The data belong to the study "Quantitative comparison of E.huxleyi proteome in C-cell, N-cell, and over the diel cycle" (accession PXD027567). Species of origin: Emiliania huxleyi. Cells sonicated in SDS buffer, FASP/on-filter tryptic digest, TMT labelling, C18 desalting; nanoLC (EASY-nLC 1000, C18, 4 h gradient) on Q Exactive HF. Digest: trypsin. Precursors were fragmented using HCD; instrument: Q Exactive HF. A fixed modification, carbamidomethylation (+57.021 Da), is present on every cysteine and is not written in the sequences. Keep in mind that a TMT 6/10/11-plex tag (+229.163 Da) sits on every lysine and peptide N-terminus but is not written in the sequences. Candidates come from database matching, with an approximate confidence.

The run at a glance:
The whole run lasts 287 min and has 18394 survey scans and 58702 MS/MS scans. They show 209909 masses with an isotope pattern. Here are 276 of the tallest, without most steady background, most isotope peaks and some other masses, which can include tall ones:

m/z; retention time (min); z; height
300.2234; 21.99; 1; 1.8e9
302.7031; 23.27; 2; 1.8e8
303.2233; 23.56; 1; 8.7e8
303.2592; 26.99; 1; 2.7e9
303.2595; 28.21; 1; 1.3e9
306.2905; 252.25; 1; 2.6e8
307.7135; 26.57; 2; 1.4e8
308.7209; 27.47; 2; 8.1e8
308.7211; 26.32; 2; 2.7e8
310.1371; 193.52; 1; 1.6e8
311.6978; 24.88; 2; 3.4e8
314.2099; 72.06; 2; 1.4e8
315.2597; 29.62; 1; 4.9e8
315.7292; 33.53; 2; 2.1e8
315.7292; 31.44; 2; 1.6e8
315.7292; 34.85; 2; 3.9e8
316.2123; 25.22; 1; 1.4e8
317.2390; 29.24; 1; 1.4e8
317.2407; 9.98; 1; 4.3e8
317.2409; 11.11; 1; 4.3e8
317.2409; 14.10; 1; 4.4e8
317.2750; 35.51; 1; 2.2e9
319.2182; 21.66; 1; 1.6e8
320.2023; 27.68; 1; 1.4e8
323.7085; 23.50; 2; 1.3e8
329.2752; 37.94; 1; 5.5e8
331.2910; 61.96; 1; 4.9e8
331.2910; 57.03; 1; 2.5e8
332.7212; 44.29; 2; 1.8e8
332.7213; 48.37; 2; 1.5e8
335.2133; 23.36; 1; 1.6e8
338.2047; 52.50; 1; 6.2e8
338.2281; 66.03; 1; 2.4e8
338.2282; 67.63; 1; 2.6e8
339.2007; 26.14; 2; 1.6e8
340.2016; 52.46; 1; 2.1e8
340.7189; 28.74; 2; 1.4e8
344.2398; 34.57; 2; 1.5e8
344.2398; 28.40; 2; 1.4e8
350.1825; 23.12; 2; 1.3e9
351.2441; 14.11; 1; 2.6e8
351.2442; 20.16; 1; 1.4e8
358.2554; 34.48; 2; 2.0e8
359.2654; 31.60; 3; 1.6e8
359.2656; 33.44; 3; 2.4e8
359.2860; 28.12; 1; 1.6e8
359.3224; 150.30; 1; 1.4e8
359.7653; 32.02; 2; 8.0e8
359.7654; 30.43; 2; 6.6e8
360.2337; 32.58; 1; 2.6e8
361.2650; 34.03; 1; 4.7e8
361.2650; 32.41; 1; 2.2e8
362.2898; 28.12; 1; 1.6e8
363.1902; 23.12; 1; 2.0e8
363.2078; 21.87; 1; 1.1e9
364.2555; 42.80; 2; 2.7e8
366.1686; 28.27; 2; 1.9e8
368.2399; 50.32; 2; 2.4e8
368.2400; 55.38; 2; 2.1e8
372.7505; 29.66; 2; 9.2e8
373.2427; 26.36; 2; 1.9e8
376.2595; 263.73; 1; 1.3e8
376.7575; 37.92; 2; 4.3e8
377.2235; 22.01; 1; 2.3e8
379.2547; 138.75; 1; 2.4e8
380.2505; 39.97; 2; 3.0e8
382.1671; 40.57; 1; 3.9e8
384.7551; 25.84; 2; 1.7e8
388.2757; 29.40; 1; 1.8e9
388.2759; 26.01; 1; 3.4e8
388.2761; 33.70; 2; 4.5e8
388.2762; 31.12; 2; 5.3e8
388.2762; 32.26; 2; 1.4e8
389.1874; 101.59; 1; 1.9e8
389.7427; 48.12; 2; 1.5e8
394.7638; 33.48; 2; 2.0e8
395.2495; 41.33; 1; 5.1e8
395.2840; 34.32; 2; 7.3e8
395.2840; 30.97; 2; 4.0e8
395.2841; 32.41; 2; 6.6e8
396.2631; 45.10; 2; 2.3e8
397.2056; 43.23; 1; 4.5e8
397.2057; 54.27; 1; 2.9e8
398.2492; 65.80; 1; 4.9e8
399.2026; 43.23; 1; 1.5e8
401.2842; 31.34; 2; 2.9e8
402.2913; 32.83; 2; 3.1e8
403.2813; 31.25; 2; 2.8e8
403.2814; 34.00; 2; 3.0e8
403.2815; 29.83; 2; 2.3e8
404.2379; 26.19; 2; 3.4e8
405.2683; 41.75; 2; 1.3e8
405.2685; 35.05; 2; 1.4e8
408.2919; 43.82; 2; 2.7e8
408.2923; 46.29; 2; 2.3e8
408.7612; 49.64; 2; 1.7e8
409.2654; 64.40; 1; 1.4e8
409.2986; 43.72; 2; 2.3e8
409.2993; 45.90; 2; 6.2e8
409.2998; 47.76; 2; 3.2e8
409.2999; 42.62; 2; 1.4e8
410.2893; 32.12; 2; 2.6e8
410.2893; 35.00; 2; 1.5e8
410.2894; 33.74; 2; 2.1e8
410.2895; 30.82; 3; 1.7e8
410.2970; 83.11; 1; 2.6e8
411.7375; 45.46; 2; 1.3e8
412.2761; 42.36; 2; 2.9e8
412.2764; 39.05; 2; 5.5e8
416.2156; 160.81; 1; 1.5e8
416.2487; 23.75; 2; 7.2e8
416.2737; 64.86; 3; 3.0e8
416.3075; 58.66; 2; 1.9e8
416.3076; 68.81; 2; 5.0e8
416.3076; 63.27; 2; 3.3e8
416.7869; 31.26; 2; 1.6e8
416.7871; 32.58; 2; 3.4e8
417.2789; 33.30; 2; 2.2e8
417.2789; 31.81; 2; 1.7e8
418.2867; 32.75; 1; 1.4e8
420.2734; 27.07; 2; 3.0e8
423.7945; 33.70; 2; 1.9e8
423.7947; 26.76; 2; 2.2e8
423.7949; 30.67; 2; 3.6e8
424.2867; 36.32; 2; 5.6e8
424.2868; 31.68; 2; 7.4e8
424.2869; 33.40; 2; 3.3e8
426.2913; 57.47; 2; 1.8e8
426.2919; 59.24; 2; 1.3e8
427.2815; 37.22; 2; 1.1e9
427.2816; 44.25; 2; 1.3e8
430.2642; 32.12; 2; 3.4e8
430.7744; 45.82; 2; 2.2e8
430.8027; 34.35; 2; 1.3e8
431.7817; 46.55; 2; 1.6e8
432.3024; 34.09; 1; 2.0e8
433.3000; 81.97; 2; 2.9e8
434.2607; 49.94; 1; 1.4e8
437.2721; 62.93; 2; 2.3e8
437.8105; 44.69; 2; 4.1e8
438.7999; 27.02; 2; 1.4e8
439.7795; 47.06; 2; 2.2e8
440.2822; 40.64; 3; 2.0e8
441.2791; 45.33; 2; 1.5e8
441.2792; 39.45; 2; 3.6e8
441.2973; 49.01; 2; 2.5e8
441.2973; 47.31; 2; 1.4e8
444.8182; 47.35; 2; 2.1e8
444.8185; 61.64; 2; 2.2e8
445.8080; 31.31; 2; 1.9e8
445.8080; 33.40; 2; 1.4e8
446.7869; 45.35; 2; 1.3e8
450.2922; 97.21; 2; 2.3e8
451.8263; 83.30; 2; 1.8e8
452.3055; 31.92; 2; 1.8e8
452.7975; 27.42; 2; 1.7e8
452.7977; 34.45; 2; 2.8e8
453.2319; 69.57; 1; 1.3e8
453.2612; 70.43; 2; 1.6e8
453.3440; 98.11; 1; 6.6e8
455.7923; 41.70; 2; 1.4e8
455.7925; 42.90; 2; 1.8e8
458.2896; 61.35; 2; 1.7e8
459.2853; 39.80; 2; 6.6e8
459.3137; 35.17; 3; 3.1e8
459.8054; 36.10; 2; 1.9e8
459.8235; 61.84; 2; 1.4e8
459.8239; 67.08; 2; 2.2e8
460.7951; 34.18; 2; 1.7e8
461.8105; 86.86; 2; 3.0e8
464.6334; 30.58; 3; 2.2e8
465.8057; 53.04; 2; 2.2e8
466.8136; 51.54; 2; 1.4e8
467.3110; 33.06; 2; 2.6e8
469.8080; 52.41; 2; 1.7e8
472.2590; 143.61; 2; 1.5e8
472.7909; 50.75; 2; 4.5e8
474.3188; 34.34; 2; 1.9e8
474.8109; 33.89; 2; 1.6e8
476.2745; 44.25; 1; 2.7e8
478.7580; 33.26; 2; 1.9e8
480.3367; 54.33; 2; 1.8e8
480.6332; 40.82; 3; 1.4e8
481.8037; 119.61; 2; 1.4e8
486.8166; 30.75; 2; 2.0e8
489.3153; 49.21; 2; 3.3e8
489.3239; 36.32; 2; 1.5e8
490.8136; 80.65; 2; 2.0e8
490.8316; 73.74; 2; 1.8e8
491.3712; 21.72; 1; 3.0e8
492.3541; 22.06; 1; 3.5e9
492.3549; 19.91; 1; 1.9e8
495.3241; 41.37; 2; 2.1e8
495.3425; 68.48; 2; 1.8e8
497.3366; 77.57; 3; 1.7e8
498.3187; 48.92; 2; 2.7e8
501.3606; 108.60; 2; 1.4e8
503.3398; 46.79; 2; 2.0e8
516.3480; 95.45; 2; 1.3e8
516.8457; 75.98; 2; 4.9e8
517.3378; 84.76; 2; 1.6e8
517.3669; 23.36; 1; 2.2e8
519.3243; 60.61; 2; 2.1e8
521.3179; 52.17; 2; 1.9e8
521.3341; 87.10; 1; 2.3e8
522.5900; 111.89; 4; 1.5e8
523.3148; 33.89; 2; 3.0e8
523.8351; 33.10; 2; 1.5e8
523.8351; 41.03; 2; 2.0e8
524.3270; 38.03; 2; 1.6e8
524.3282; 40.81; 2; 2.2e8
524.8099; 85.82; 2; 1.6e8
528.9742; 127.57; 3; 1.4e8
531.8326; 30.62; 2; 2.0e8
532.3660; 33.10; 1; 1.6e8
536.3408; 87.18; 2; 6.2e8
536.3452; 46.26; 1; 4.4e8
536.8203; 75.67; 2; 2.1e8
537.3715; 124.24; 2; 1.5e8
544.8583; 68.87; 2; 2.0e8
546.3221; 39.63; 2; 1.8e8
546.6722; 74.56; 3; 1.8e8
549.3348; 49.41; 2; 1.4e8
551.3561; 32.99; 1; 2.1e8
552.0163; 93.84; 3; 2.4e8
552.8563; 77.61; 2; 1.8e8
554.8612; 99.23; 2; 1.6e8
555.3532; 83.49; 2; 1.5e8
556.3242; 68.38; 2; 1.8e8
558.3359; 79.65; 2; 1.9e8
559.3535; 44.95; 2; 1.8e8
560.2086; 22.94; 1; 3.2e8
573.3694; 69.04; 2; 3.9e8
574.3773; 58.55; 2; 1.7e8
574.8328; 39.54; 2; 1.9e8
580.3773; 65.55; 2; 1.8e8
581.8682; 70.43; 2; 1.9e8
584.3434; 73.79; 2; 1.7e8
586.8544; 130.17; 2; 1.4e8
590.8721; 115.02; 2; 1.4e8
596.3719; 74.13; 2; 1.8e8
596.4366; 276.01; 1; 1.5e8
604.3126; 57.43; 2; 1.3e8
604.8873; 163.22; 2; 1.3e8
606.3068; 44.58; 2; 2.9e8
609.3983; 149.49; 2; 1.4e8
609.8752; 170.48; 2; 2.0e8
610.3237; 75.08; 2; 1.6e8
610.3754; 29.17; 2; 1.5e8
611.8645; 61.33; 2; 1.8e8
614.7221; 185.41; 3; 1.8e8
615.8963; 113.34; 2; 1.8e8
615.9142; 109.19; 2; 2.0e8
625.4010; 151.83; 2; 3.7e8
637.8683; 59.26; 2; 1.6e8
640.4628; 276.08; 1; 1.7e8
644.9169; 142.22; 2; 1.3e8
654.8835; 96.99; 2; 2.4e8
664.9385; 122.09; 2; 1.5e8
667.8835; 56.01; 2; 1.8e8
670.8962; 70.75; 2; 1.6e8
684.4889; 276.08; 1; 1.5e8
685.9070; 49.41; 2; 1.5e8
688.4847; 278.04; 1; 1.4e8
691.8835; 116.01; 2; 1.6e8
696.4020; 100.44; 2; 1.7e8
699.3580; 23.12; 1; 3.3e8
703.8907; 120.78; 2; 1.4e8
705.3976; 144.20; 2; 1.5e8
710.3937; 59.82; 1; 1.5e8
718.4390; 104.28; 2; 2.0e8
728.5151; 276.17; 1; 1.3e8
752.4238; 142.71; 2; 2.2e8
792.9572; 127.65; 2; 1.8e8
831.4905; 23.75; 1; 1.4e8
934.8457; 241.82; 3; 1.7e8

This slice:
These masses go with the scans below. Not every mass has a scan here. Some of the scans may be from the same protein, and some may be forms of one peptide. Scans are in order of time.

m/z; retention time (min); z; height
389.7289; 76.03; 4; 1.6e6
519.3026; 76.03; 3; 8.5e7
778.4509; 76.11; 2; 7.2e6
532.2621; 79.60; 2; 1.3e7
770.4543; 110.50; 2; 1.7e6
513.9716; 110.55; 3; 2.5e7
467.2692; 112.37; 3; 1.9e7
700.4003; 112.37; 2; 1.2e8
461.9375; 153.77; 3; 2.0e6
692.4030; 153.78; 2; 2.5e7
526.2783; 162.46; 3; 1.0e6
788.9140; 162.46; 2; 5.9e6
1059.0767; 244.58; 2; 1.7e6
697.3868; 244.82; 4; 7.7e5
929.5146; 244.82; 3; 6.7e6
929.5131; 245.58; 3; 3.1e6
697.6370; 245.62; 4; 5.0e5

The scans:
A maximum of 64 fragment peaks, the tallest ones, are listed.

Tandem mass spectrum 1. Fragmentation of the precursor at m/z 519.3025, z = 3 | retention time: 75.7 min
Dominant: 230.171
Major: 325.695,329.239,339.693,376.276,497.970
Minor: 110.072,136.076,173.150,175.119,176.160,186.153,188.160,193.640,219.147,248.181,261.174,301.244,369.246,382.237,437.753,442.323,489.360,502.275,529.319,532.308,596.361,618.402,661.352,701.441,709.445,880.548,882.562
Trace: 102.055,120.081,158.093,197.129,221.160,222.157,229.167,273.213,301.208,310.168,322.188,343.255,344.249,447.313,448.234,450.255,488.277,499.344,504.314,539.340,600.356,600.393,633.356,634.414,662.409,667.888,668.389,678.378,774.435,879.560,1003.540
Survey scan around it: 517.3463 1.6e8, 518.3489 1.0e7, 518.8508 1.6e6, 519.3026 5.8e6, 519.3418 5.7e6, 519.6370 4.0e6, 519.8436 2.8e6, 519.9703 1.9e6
Assigned peaks: 376.276 y1 +K, 489.360 y2 +I, 618.402 y3 +E, 193.640 b1(2+) +R, 678.378 b3 +YE, 339.693 b3(2+), 600.393 y3-H2O, 701.441 y4-CH4SO, 532.308 b2-NH3, 661.352 b3-NH3, 774.435 b4-NH3, 1003.540 b6-CH4SO, 497.970 precursor-CH4SO(3+), 102.055 E immonium, 136.076 Y immonium, 230.171 intact tag
Likeliest peptide: RYEIM[Oxidation]EIK - 99%
From: a variant or close relative of Light harvesting protein (Lhcf32, R1CP00)

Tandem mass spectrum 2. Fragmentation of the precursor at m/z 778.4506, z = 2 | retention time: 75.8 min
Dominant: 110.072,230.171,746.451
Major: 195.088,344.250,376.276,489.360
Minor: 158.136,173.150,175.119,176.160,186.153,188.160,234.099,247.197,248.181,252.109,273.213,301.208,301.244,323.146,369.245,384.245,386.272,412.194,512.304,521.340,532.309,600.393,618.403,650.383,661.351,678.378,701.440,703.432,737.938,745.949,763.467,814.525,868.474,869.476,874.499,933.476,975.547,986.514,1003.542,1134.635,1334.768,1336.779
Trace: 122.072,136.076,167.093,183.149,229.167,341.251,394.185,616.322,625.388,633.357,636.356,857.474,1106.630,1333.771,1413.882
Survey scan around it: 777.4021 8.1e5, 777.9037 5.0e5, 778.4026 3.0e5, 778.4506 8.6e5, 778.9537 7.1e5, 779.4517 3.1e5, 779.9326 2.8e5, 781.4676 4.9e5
The same neutral mass as scan 1, in a different charge state and at about the same time. Recurring here: that scan's b3, y1, y2 and y3.
Assigned peaks: 376.276 y1 +K, 489.360 y2 +I, 618.403 y3 +E, 386.272 b1 +R, 678.378 b3 +YE, 600.393 y3-H2O, 701.440 y4-CH4SO, 814.525 y5-CH4SO, 1106.630 y7-CH4SO, 532.309 b2-NH3, 661.351 b3-NH3, 874.499 b5-CH4SO, 1003.542 b6-CH4SO, 521.340 a2, 650.383 a3, 746.451 precursor-CH4SO(2+), 136.076 Y immonium, 230.171 intact tag
Likeliest peptide: RYEIM[Oxidation]EIK - 98%
From: a variant or close relative of Light harvesting protein (Lhcf32, R1CP00)

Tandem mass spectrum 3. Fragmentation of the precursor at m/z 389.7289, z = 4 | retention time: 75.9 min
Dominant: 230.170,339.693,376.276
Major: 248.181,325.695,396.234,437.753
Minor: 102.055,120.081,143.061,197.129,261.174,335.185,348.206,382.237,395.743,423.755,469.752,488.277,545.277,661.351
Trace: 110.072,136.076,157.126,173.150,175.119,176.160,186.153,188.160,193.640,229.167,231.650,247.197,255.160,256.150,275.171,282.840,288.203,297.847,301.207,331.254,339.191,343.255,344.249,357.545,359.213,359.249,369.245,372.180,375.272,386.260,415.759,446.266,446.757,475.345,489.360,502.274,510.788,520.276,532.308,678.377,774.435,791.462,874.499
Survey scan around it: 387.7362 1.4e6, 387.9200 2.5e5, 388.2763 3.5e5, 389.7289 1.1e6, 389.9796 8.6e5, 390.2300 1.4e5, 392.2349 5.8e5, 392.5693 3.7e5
The same neutral mass as scan 2, in a different charge state and at about the same time. The peaks in common include that scan's b3, y1 and y2.
Assigned peaks: 376.276 y1 +K, 489.360 y2 +I, 193.640 b1(2+) +R, 275.171 b2(2+) +Y, 678.377 b3 +E, 339.693 b3(2+), 791.462 b4 +I, 396.234 b4(2+), 469.752 b5(2+) +M[Oxidation], 359.249 y1-NH3, 532.308 b2-NH3, 661.351 b3-NH3, 774.435 b4-NH3, 874.499 b5-CH4SO, 102.055 E immonium, 136.076 Y immonium, 230.170 intact tag
Likeliest peptide: RYEIM[Oxidation]EIK - 99%
From: a variant or close relative of Light harvesting protein (Lhcf32, R1CP00)

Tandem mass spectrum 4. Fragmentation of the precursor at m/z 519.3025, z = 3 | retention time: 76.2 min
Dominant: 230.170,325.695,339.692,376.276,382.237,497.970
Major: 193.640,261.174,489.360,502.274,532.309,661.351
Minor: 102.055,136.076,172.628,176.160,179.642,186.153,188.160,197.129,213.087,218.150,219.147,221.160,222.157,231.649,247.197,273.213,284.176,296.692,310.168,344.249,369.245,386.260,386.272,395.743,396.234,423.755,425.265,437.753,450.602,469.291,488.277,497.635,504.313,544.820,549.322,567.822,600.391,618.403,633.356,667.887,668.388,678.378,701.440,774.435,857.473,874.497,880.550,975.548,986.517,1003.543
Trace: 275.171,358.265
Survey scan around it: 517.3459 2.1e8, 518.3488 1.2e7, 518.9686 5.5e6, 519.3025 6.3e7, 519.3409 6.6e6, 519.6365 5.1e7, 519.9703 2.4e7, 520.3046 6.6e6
The same precursor as scan 1. The peaks in common include scan 1's b1(2+), b3, b3(2+), y1, y2 and y3.
Assigned peaks: 376.276 y1 +K, 489.360 y2 +I, 618.403 y3 +E, 386.272 b1 +R, 193.640 b1(2+), 275.171 b2(2+) +Y, 678.378 b3 +E, 339.692 b3(2+), 396.234 b4(2+) +I, 358.265 y1-H2O, 600.391 y3-H2O, 701.440 y4-CH4SO, 532.309 b2-NH3, 661.351 b3-NH3, 774.435 b4-NH3, 874.497 b5-CH4SO, 1003.543 b6-CH4SO, 497.970 precursor-CH4SO(3+), 102.055 E immonium, 136.076 Y immonium, 230.170 intact tag
Likeliest peptide: RYEIM[Oxidation]EIK - 99%
From: a variant or close relative of Light harvesting protein (Lhcf32, R1CP00)

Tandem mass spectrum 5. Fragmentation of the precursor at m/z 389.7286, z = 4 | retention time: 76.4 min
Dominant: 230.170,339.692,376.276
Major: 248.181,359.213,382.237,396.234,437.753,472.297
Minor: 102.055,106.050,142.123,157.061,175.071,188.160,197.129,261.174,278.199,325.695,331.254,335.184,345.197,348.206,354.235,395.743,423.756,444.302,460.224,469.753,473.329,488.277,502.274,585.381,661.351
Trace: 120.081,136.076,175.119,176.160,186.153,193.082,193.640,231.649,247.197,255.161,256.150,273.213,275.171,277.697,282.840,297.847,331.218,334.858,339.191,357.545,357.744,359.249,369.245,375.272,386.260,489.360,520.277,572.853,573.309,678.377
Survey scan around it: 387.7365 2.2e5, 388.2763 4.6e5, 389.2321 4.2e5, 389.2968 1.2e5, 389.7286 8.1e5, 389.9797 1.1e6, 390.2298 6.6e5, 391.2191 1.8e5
The same neutral mass as scan 1, in a different charge state. Shared peaks include that scan's b1(2+), b3, b3(2+), y1 and y2.
Assigned peaks: 376.276 y1 +K, 489.360 y2 +I, 193.640 b1(2+) +R, 275.171 b2(2+) +Y, 678.377 b3 +E, 339.692 b3(2+), 396.234 b4(2+) +I, 469.753 b5(2+) +M[Oxidation], 359.249 y1-NH3, 661.351 b3-NH3, 102.055 E immonium, 136.076 Y immonium, 230.170 intact tag
Likeliest peptide: RYEIM[Oxidation]EIK - 99%
From: a variant or close relative of Light harvesting protein (Lhcf32, R1CP00)

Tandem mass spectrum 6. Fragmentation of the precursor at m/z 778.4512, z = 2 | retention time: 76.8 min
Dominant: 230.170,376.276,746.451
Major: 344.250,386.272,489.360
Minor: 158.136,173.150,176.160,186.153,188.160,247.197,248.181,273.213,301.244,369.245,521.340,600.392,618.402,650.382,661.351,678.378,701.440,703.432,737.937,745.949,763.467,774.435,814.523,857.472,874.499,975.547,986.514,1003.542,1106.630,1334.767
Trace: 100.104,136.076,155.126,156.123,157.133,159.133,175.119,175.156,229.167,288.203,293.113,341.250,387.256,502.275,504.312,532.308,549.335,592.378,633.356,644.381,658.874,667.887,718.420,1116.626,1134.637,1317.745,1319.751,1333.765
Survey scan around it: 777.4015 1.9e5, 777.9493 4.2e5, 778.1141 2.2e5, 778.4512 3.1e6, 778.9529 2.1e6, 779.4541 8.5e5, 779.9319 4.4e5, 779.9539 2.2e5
The same precursor as scan 2. Shared peaks include scan 2's b1, b3, y1, y2 and y3.
Assigned peaks: 376.276 y1 +K, 489.360 y2 +I, 618.402 y3 +E, 386.272 b1 +R, 549.335 b2 +Y, 678.378 b3 +E, 600.392 y3-H2O, 701.440 y4-CH4SO, 814.523 y5-CH4SO, 1106.630 y7-CH4SO, 532.308 b2-NH3, 661.351 b3-NH3, 774.435 b4-NH3, 874.499 b5-CH4SO, 1003.542 b6-CH4SO, 1116.626 b7-CH4SO, 521.340 a2, 650.382 a3, 746.451 precursor-CH4SO(2+), 136.076 Y immonium, 230.170 intact tag
Likeliest peptide: RYEIM[Oxidation]EIK - 99%
From: a variant or close relative of Light harvesting protein (Lhcf32, R1CP00)

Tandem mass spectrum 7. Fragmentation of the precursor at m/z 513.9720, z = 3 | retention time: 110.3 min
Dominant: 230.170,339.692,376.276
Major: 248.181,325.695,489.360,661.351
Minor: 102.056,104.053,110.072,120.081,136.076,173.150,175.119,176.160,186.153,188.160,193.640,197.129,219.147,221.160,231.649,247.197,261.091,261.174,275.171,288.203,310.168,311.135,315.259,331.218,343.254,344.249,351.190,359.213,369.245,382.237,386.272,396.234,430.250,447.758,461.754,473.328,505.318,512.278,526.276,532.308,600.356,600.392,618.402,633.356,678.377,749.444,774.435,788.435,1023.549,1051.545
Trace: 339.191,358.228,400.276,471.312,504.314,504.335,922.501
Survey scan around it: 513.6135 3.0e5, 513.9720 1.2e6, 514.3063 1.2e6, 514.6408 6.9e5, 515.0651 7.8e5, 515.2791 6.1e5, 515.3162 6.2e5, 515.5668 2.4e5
Relative to scan 5, this peptide measures about 15.99 Da lighter. Shared peaks include that scan's b1(2+), b2(2+), b3, b3(2+), b4(2+), y1 and y2. Shifted by that mass, divided by the ion's charge: scan 5's b5(2+) to 461.754.
Assigned peaks: 376.276 y1 +K, 489.360 y2 +I, 618.402 y3 +E, 749.444 y4 +M, 386.272 b1 +R, 193.640 b1(2+), 275.171 b2(2+) +Y, 678.377 b3 +E, 339.692 b3(2+), 396.234 b4(2+) +I, 922.501 b5 +M, 461.754 b5(2+), 1051.545 b6 +E, 526.276 b6(2+), 600.392 y3-H2O, 532.308 b2-NH3, 661.351 b3-NH3, 774.435 b4-NH3, 1023.549 a6, 261.091 ME internal, 102.056 E immonium, 104.053 M immonium, 136.076 Y immonium, 230.170 intact tag
Likeliest peptide: RYEIMEIK - 99%
From: a variant or close relative of Light harvesting protein (Lhcf32, R1CP00)

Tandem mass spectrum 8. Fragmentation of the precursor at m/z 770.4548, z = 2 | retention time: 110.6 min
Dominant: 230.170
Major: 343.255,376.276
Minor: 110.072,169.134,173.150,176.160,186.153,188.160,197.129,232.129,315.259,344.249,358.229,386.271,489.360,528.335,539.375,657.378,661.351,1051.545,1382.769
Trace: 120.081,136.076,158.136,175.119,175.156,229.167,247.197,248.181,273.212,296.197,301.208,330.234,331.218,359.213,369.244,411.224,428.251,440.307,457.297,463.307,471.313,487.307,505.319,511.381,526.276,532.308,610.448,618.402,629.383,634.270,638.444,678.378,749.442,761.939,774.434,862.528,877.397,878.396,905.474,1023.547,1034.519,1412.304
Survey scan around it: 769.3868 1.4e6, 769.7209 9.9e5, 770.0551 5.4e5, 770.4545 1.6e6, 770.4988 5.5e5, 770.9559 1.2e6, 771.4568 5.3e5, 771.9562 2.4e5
The same neutral mass as scan 7, in a different charge state and at about the same time. The peaks in common include scan 7's b1, b3, b6, b6(2+), y1, y2, y3 and y4.
Assigned peaks: 376.276 y1 +K, 489.360 y2 +I, 618.402 y3 +E, 749.442 y4 +M, 862.528 y5 +I, 386.271 b1 +R, 678.378 b3 +YE, 1051.545 b6 +IME, 526.276 b6(2+), 532.308 b2-NH3, 661.351 b3-NH3, 774.434 b4-NH3, 905.474 b5-NH3, 1034.519 b6-NH3, 1023.547 a6, 761.939 precursor-NH3(2+), 136.076 Y immonium, 230.170 intact tag
Likeliest peptide: RYEIMEIK - 99%
From: a variant or close relative of Light harvesting protein (Lhcf32, R1CP00)

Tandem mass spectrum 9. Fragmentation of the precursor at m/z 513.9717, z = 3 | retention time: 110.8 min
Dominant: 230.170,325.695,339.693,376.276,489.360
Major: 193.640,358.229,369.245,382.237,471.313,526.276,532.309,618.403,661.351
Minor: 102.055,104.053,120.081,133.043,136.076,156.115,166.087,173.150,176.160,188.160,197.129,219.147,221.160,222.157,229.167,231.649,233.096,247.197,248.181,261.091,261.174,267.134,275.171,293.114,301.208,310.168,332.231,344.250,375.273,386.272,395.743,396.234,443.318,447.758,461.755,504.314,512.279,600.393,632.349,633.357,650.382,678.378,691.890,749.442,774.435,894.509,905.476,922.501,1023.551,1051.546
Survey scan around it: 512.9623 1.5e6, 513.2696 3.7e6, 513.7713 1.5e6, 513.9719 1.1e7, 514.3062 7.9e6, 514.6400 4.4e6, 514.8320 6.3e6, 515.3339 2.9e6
Same precursor as scan 7. The peaks in common include scan 7's b5, b5(2+), b6, b6(2+), y1, y2, y3 and y4.
Assigned peaks: 376.276 y1 +K, 489.360 y2 +I, 618.403 y3 +E, 749.442 y4 +M, 386.272 b1 +R, 193.640 b1(2+), 275.171 b2(2+) +Y, 678.378 b3 +E, 339.693 b3(2+), 396.234 b4(2+) +I, 922.501 b5 +M, 461.755 b5(2+), 1051.546 b6 +E, 526.276 b6(2+), 600.393 y3-H2O, 532.309 b2-NH3, 661.351 b3-NH3, 774.435 b4-NH3, 905.476 b5-NH3, 650.382 a3, 894.509 a5, 1023.551 a6, 233.096 ME-CO internal, 261.091 ME internal, 293.114 YE internal, 102.055 E immonium, 104.053 M immonium, 136.076 Y immonium, 230.170 intact tag
Likeliest peptide: RYEIMEIK - 99%
From: a variant or close relative of Light harvesting protein (Lhcf32, R1CP00)

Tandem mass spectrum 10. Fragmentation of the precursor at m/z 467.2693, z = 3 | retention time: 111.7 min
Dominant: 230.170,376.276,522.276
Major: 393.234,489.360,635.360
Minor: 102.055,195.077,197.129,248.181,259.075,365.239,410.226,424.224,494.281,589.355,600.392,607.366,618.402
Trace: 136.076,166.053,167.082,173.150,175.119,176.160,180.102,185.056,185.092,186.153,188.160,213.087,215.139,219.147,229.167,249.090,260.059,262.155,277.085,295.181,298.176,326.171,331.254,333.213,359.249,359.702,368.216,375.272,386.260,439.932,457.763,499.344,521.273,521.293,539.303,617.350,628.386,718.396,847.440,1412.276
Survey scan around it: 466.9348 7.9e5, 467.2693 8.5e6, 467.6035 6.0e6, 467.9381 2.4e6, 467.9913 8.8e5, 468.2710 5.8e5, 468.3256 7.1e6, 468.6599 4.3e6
Relative to scan 5, the neutral mass is about 156.10 Da lighter. Recurring here: that scan's y1 and y2. Shifted by that mass: that scan's b3 to 522.276 (b2 here).
Assigned peaks: 376.276 y1 +K, 489.360 y2 +I, 618.402 y3 +E, 393.234 b1 +Y, 522.276 b2 +E, 635.360 b3 +I, 359.249 y1-NH3, 600.392 y3-H2O, 617.350 b3-H2O, 718.396 b4-CH4SO, 847.440 b5-CH4SO, 365.239 a1, 494.281 a2, 607.366 a3, 249.090 M[Oxidation]E-CO internal, 259.075 M[Oxidation]E-H2O internal, 277.085 M[Oxidation]E internal, 102.055 E immonium, 136.076 Y immonium, 230.170 intact tag
Likeliest peptide: YEIM[Oxidation]EIK - 99%
From: a variant or close relative of Light harvesting protein (Lhcf32, R1CP00)

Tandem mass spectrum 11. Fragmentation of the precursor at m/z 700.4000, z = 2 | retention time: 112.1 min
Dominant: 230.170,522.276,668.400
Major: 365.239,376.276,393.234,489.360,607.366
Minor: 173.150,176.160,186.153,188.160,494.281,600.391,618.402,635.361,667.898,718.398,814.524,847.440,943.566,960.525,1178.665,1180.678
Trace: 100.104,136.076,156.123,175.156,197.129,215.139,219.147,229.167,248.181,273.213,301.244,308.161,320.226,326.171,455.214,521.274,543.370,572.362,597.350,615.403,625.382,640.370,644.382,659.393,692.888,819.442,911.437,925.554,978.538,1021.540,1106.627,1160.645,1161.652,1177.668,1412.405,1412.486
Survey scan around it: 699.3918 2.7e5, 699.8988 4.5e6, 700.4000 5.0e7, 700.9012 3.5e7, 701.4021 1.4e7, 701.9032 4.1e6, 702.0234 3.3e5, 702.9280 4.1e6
Same neutral mass as scan 10, at another charge and at about the same time. Recurring here: scan 10's b1, b2, b3, y1, y2 and y3.
Assigned peaks: 376.276 y1 +K, 489.360 y2 +I, 618.402 y3 +E, 393.234 b1 +Y, 522.276 b2 +E, 635.361 b3 +I, 911.437 b5 +M[Oxidation]E, 600.391 y3-H2O, 814.524 y5-CH4SO, 943.566 y6-CH4SO, 718.398 b4-CH4SO, 847.440 b5-CH4SO, 960.525 b6-CH4SO, 365.239 a1, 494.281 a2, 607.366 a3, 668.400 precursor-CH4SO(2+), 136.076 Y immonium, 230.170 intact tag
Likeliest peptide: YEIM[Oxidation]EIK - 99%
From: a variant or close relative of Light harvesting protein (Lhcf32, R1CP00)

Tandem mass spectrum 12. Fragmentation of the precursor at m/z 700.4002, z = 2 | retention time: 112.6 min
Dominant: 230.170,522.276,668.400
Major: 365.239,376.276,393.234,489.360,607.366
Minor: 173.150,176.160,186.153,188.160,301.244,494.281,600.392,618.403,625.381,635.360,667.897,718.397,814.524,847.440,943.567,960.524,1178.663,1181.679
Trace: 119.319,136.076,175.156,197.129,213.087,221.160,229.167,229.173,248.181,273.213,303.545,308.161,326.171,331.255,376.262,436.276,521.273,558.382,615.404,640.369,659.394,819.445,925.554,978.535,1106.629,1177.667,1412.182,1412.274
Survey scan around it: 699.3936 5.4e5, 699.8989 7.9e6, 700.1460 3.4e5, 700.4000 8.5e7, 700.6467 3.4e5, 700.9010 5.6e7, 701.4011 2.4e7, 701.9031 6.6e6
Same neutral mass as scan 10, in a different charge state. Recurring here: that scan's b1, b2, b3, y1, y2 and y3.
Assigned peaks: 376.276 y1 +K, 489.360 y2 +I, 618.403 y3 +E, 393.234 b1 +Y, 522.276 b2 +E, 635.360 b3 +I, 600.392 y3-H2O, 814.524 y5-CH4SO, 943.567 y6-CH4SO, 718.397 b4-CH4SO, 847.440 b5-CH4SO, 960.524 b6-CH4SO, 365.239 a1, 494.281 a2, 607.366 a3, 668.400 precursor-CH4SO(2+), 136.076 Y immonium, 230.170 intact tag
Likeliest peptide: YEIM[Oxidation]EIK - 99%
From: a variant or close relative of Light harvesting protein (Lhcf32, R1CP00)

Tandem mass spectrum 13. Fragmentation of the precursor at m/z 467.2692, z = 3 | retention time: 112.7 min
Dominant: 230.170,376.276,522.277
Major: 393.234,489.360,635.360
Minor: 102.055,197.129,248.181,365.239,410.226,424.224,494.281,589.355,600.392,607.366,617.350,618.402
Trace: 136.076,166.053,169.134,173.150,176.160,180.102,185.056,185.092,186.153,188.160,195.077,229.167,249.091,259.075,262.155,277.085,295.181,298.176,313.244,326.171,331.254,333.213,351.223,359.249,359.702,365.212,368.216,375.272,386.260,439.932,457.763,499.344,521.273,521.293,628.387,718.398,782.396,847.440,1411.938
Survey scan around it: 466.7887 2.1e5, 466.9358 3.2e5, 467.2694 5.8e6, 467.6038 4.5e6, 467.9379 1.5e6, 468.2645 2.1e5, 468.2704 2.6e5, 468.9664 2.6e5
The same neutral mass as scan 12, at another charge and at about the same time. The peaks in common include that scan's b1, b2, b3, y1, y2 and y3.
Assigned peaks: 376.276 y1 +K, 489.360 y2 +I, 618.402 y3 +E, 393.234 b1 +Y, 522.277 b2 +E, 635.360 b3 +I, 782.396 b4 +M[Oxidation], 359.249 y1-NH3, 600.392 y3-H2O, 617.350 b3-H2O, 718.398 b4-CH4SO, 847.440 b5-CH4SO, 365.239 a1, 494.281 a2, 607.366 a3, 249.091 M[Oxidation]E-CO internal, 259.075 M[Oxidation]E-H2O internal, 277.085 M[Oxidation]E internal, 102.055 E immonium, 136.076 Y immonium, 230.170 intact tag
Likeliest peptide: YEIM[Oxidation]EIK - 99%
From: a variant or close relative of Light harvesting protein (Lhcf32, R1CP00)

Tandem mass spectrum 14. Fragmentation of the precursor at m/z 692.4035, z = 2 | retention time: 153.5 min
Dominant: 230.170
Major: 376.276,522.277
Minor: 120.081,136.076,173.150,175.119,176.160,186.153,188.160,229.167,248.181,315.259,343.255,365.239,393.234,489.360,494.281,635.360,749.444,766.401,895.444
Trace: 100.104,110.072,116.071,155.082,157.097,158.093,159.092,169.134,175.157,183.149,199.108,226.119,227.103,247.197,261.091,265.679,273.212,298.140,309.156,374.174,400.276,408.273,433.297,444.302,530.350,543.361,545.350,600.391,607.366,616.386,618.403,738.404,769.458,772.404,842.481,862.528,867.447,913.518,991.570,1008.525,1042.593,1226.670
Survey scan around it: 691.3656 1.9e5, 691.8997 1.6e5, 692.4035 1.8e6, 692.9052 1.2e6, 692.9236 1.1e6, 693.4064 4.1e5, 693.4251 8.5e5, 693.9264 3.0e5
Compared with scan 11, the neutral mass is about 15.99 Da lighter. Shared peaks include that scan's b1, b2, b3, y1, y2 and y3. Shifted by that mass: that scan's b5 to 895.444.
Assigned peaks: 376.276 y1 +K, 489.360 y2 +I, 618.403 y3 +E, 749.444 y4 +M, 862.528 y5 +I, 991.570 y6 +E, 393.234 b1 +Y, 522.277 b2 +E, 635.360 b3 +I, 766.401 b4 +M, 895.444 b5 +E, 1008.525 b6 +I, 600.391 y3-H2O, 365.239 a1, 494.281 a2, 607.366 a3, 738.404 a4, 867.447 a5, 261.091 ME internal, 374.174 EIM internal, 136.076 Y immonium, 230.170 intact tag
Likeliest peptide: YEIMEIK - 99%
From: a variant or close relative of Light harvesting protein (Lhcf32, R1CP00)
Likely also present: ITTAPEALLAR/2 at m/z 692.92, with 175.119 y1, 444.302 b2, 543.361 y5, 545.350 b3, 616.386 b4, 769.458 y7, 842.481 b6, 913.518 b7, 1042.593 y10

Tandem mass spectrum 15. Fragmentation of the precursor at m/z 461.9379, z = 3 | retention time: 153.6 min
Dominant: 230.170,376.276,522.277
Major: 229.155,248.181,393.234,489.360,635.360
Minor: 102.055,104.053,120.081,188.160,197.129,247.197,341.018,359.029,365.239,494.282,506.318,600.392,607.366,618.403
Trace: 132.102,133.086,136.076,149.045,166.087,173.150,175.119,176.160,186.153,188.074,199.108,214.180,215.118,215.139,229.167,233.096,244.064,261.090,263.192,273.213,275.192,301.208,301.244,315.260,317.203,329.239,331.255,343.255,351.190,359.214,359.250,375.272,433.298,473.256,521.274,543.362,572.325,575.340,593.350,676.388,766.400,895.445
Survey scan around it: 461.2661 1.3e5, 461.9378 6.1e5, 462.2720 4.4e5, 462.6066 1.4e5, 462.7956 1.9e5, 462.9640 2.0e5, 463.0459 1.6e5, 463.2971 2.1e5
Same neutral mass as scan 14, at another charge and at about the same time. Shared peaks include that scan's b1, b2, b3, b4, b5, y1, y2 and y3.
Assigned peaks: 376.276 y1 +K, 489.360 y2 +I, 618.403 y3 +E, 393.234 b1 +Y, 522.277 b2 +E, 635.360 b3 +I, 766.400 b4 +M, 895.445 b5 +E, 359.250 y1-NH3, 600.392 y3-H2O, 365.239 a1, 494.282 a2, 607.366 a3, 233.096 ME-CO internal, 261.090 ME internal, 102.055 E immonium, 104.053 M immonium, 136.076 Y immonium, 230.170 intact tag
Likeliest peptide: YEIMEIK - 99%
From: a variant or close relative of Light harvesting protein (Lhcf32, R1CP00)

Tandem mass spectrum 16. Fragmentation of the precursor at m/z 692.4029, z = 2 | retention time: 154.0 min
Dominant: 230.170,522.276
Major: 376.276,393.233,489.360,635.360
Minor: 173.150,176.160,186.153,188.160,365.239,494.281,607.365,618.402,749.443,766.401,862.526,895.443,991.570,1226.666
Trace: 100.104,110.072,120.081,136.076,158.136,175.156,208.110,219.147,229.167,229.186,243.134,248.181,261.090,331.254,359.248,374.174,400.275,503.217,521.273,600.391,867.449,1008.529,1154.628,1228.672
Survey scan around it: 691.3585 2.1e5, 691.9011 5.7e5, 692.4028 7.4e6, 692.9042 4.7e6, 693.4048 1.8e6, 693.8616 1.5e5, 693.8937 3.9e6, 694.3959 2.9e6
The same neutral mass as scan 15, at another charge and at about the same time. Recurring here: that scan's b1, b2, b3, b4, b5, y1, y2 and y3.
Assigned peaks: 376.276 y1 +K, 489.360 y2 +I, 618.402 y3 +E, 749.443 y4 +M, 862.526 y5 +I, 991.570 y6 +E, 393.233 b1 +Y, 522.276 b2 +E, 635.360 b3 +I, 766.401 b4 +M, 895.443 b5 +E, 1008.529 b6 +I, 359.248 y1-NH3, 600.391 y3-H2O, 365.239 a1, 494.281 a2, 607.365 a3, 867.449 a5, 243.134 EI internal, 261.090 ME internal, 374.174 EIM internal, 503.217 EIME internal, 136.076 Y immonium, 230.170 intact tag
Likeliest peptide: YEIMEIK - 99%
From: a variant or close relative of Light harvesting protein (Lhcf32, R1CP00)

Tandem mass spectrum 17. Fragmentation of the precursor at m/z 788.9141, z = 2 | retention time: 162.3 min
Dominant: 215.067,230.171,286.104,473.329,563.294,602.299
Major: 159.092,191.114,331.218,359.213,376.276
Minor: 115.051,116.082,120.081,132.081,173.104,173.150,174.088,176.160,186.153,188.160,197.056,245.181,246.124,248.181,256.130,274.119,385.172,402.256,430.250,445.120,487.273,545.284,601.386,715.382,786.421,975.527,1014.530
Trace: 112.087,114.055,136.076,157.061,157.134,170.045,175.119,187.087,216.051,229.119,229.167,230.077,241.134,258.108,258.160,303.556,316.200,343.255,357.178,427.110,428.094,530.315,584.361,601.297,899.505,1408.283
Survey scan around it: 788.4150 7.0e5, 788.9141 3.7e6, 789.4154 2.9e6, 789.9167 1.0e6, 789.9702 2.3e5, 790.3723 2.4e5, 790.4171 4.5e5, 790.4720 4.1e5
Assigned peaks: -
Likeliest peptide: no reliable match

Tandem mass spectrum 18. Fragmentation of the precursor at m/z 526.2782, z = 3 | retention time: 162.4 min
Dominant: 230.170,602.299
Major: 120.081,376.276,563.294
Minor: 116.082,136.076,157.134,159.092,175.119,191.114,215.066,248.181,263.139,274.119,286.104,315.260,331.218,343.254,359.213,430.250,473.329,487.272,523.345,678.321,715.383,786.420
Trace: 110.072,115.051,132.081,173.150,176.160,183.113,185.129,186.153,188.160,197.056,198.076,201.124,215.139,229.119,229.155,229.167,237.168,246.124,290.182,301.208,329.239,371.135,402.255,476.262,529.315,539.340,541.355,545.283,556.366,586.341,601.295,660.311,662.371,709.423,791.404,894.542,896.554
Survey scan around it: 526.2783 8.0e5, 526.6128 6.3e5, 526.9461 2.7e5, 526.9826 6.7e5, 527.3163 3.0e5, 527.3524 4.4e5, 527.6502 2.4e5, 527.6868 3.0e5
Assigned peaks: 175.119 y1 +R, 476.262 y3 +W[Oxidation]V, 563.294 y4 +S, 678.321 y5 +D, 791.404 y6 +I, 359.213 b1 +E, 430.250 b2 +A, 487.272 b3 +G, 602.299 b4 +D, 715.383 b5 +I, 786.420 b6 +A, 545.283 y4-H2O, 660.311 y5-H2O, 601.295 y11-NH3(2+), 331.218 a1, 402.255 a2, 159.092 W immonium, 230.170 intact tag
Likeliest peptide: EAGDIAIDSW[Oxidation]VR - 35%
From: a variant or close relative of Light harvesting protein (Lhcf32, R1CP00), if the peptide is right

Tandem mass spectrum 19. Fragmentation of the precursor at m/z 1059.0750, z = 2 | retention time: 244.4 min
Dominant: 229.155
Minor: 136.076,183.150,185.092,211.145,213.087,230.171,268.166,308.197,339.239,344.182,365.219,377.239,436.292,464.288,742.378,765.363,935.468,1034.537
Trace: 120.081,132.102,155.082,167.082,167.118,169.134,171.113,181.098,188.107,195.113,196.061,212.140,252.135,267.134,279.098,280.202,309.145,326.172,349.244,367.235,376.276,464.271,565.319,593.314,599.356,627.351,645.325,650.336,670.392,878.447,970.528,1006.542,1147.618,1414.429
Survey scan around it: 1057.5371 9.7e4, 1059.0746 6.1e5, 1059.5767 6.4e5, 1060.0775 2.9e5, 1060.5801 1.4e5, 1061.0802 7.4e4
Assigned peaks: 132.102 y1 +L, 229.155 y2 +P, 344.182 y3 +D, 970.528 y9, 377.239 b1 +F, 464.271 b2 +S, 593.314 b3 +E, 650.336 b4 +G, 765.363 b5 +D, 878.447 b6 +I, 935.468 b7 +G, 1034.537 b8 +V, 1147.618 b9 +L, 211.145 y2-H2O, 326.172 y3-H2O, 645.325 y6-H2O, 349.244 a1, 565.319 a3, 1006.542 a8, 167.118 PP-CO internal, 171.113 IG internal, 185.092 DP-CO internal, 195.113 PP internal, 213.087 DP internal, 268.166 PLG internal, 279.098 YD internal, 308.197 LPP internal, 365.219 PPLG internal, 367.235 GVLP internal, 464.288 PPLGV internal, 627.351 PPLGVY internal, 120.081 F immonium, 136.076 Y immonium, 230.171 intact tag
Likeliest peptide: FSEGDIGVLPPLGVYDPL - 50%; alternatively FSEGDLGVLPPLGVYDPL - 50%
Leucine and isoleucine cannot be told apart here.
From: Light harvesting protein (Lhcf32, R1CP00)

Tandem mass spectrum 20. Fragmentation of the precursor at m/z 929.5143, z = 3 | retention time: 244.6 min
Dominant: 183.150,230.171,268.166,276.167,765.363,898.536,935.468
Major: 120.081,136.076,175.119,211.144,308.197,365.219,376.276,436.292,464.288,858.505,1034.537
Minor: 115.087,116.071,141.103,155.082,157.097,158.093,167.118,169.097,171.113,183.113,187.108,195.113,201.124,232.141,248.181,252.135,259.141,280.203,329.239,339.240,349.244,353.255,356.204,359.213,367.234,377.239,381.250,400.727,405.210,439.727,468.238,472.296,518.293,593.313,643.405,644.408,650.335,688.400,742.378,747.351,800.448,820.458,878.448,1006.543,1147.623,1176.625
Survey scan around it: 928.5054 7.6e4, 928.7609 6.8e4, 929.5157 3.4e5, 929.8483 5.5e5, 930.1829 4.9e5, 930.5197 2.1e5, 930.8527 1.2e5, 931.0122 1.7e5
Assigned peaks: 175.119 y1 +R, 276.167 y2 +T, 405.210 y3 +E, 518.293 y4 +I, 688.400 y6 +GL, 898.536 y8 +PL, 1176.625 y10 +YD, 820.458 y15(2+), 377.239 b1 +F, 593.313 b3 +SE, 650.335 b4 +G, 765.363 b5 +D, 878.448 b6 +I, 935.468 b7 +G, 1034.537 b8 +V, 1147.623 b9 +L, 158.093 y1-NH3, 259.141 y2-NH3, 747.351 b5-H2O, 349.244 a1, 1006.543 a8, 157.097 GV internal, 167.118 PP-CO internal, 171.113 IG internal, 183.150 LP-CO internal, 195.113 PP internal, 211.144 LP internal, 268.166 PLG internal, 308.197 LPP internal, 365.219 PPLG internal, 367.234 GVLP internal, 381.250 PLGL internal, 464.288 PPLGV internal, 120.081 F immonium, 136.076 Y immonium, 230.171 intact tag
Likeliest peptide: FSEGDIGVLPPLGVYDPLGLIETR - 65%; alternatively FSEGDLGVLPPLGVYDPLGLIETR - 30%
Leucine and isoleucine cannot be told apart here.
From: Light harvesting protein (Lhcf32, R1CP00)

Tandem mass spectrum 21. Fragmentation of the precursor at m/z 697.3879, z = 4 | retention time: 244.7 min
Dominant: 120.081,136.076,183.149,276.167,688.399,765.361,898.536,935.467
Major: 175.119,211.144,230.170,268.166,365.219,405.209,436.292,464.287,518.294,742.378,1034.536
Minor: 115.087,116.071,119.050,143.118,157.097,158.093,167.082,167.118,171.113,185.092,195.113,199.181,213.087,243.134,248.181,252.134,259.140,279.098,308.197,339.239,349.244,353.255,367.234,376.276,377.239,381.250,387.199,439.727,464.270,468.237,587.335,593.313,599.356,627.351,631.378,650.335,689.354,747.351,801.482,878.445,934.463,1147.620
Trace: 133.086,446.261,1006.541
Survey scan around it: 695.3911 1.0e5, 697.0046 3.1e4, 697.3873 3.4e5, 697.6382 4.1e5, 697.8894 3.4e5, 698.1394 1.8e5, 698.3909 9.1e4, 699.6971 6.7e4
Assigned peaks: 175.119 y1 +R, 276.167 y2 +T, 405.209 y3 +E, 518.294 y4 +I, 631.378 y5 +L, 688.399 y6 +G, 801.482 y7 +L, 898.536 y8 +P, 377.239 b1 +F, 464.270 b2 +S, 593.313 b3 +E, 650.335 b4 +G, 765.361 b5 +D, 878.445 b6 +I, 935.467 b7 +G, 1034.536 b8 +V, 1147.620 b9 +L, 158.093 y1-NH3, 259.140 y2-NH3, 387.199 y3-H2O, 446.261 b2-H2O, 747.351 b5-H2O, 349.244 a1, 1006.541 a8, 143.118 IG-CO internal, 157.097 GV internal, 167.118 PP-CO internal, 171.113 IG internal, 183.149 LP-CO internal, 185.092 DP-CO internal, 195.113 PP internal, 211.144 LP internal, 213.087 DP internal, 243.134 IE internal, 268.166 PLG internal, 279.098 YD internal, 308.197 LPP internal, 365.219 PPLG internal, 367.234 GVLP internal, 381.250 PLGL internal, 464.287 PPLGV internal, 627.351 PPLGVY internal, 120.081 F immonium, 136.076 Y immonium, 230.170 intact tag
Likeliest peptide: FSEGDIGVLPPLGVYDPLGLIETR - 65%; alternatively FSEGDLGVLPPLGVYDPLGLIETR - 30%
Leucine and isoleucine cannot be told apart here.
From: Light harvesting protein (Lhcf32, R1CP00)

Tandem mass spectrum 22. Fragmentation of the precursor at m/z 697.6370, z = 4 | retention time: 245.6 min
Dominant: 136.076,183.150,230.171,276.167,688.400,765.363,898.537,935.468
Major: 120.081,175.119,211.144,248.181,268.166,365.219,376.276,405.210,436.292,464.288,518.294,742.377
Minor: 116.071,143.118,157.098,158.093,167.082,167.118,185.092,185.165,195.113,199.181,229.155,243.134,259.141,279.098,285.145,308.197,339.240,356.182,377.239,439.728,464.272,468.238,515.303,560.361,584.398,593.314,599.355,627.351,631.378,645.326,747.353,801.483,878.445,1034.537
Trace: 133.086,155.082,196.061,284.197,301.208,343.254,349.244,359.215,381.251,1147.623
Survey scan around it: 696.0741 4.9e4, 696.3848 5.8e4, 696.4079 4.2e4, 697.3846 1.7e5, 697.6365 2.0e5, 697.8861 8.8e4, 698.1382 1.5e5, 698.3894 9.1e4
Assigned peaks: 175.119 y1 +R, 276.167 y2 +T, 405.210 y3 +E, 518.294 y4 +I, 631.378 y5 +L, 688.400 y6 +G, 801.483 y7 +L, 898.537 y8 +P, 377.239 b1 +F, 464.272 b2 +S, 593.314 b3 +E, 765.363 b5 +GD, 878.445 b6 +I, 935.468 b7 +G, 1034.537 b8 +V, 1147.623 b9 +L, 158.093 y1-NH3, 259.141 y2-NH3, 747.353 b5-H2O, 349.244 a1, 157.098 GV internal, 167.118 PP-CO internal, 183.150 LP-CO internal, 195.113 PP internal, 211.144 LP internal, 243.134 IE internal, 268.166 PLG internal, 279.098 YD internal, 284.197 LGL internal, 308.197 LPP internal, 365.219 PPLG internal, 381.251 PLGL internal, 464.288 PPLGV internal, 627.351 PPLGVY internal, 645.326 PLGVYD internal, 120.081 F immonium, 136.076 Y immonium, 230.171 intact tag
Likeliest peptide: FSEGDIGVLPPLGVYDPLGLIETR as its M+1 isotope - 50%; alternatively FSEGDLGVLPPLGVYDPLGLIETR as its M+1 isotope - 50%
Leucine and isoleucine cannot be told apart here.
From: Light harvesting protein (Lhcf32, R1CP00)

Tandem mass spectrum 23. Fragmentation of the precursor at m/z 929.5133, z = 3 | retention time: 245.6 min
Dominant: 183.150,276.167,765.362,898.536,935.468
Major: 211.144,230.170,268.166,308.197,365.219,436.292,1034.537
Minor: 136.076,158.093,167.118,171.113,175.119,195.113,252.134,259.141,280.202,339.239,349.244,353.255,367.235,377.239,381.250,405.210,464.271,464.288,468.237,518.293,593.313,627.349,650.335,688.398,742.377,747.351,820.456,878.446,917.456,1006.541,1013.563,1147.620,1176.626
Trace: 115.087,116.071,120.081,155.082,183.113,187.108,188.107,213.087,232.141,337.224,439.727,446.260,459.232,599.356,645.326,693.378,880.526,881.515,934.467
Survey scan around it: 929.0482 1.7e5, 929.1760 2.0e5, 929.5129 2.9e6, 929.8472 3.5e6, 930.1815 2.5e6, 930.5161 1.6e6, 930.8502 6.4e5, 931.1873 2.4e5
Assigned peaks: 175.119 y1 +R, 276.167 y2 +T, 405.210 y3 +E, 518.293 y4 +I, 688.398 y6 +GL, 898.536 y8 +PL, 1013.563 y9 +D, 1176.626 y10 +Y, 820.456 y15(2+), 377.239 b1 +F, 464.271 b2 +S, 593.313 b3 +E, 650.335 b4 +G, 765.362 b5 +D, 878.446 b6 +I, 935.468 b7 +G, 1034.537 b8 +V, 1147.620 b9 +L, 158.093 y1-NH3, 259.141 y2-NH3, 880.526 y8-H2O, 881.515 y8-NH3, 446.260 b2-H2O, 747.351 b5-H2O, 917.456 b7-H2O, 349.244 a1, 1006.541 a8, 167.118 PP-CO internal, 171.113 IG internal, 183.150 LP-CO internal, 195.113 PP internal, 211.144 LP internal, 213.087 DP internal, 268.166 PLG internal, 308.197 LPP internal, 365.219 PPLG internal, 367.235 GVLP internal, 381.250 PLGL internal, 464.288 PPLGV internal, 627.349 PPLGVY internal, 645.326 PLGVYD internal, 120.081 F immonium, 136.076 Y immonium, 230.170 intact tag
Likeliest peptide: FSEGDIGVLPPLGVYDPLGLIETR - 65%; alternatively FSEGDLGVLPPLGVYDPLGLIETR - 30%
Leucine and isoleucine cannot be told apart here.
From: Light harvesting protein (Lhcf32, R1CP00)

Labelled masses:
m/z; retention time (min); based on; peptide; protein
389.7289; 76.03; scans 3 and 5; RYEIM[Oxidation]EIK; a variant or close relative of Lhcf32
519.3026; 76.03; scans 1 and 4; RYEIM[Oxidation]EIK; a variant or close relative of Lhcf32
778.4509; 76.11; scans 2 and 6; RYEIM[Oxidation]EIK; a variant or close relative of Lhcf32
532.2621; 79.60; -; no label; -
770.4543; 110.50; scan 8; RYEIMEIK; a variant or close relative of Lhcf32
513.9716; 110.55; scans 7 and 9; RYEIMEIK; a variant or close relative of Lhcf32
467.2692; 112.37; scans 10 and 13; YEIM[Oxidation]EIK; a variant or close relative of Lhcf32
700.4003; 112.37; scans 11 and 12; YEIM[Oxidation]EIK; a variant or close relative of Lhcf32
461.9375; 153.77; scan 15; YEIMEIK; a variant or close relative of Lhcf32
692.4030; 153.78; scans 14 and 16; YEIMEIK; a variant or close relative of Lhcf32
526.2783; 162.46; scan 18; EAGDIAIDSW[Oxidation]VR (only a guess); a variant or close relative of Lhcf32, if the peptide is right
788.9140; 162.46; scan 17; no label; -
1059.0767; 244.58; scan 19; FSEGDIGVLPPLGVYDPL (I or L uncertain); Lhcf32
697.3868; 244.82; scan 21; FSEGDIGVLPPLGVYDPLGLIETR (I or L uncertain); Lhcf32
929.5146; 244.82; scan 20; FSEGDIGVLPPLGVYDPLGLIETR (I or L uncertain); Lhcf32
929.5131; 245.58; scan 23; FSEGDIGVLPPLGVYDPLGLIETR (I or L uncertain); Lhcf32
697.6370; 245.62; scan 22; FSEGDIGVLPPLGVYDPLGLIETR as its M+1 isotope (I or L uncertain); Lhcf32

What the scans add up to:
- Scans 1, 2, 3, 4, 5, 6, 7, 8, 9, 10, 11, 12, 13, 14, 15, 16, 19, 20, 21, 22 and 23: 4 peptides of Light harvesting protein (Lhcf32, R1CP00) or of its close relatives. Scan 18 may belong here too.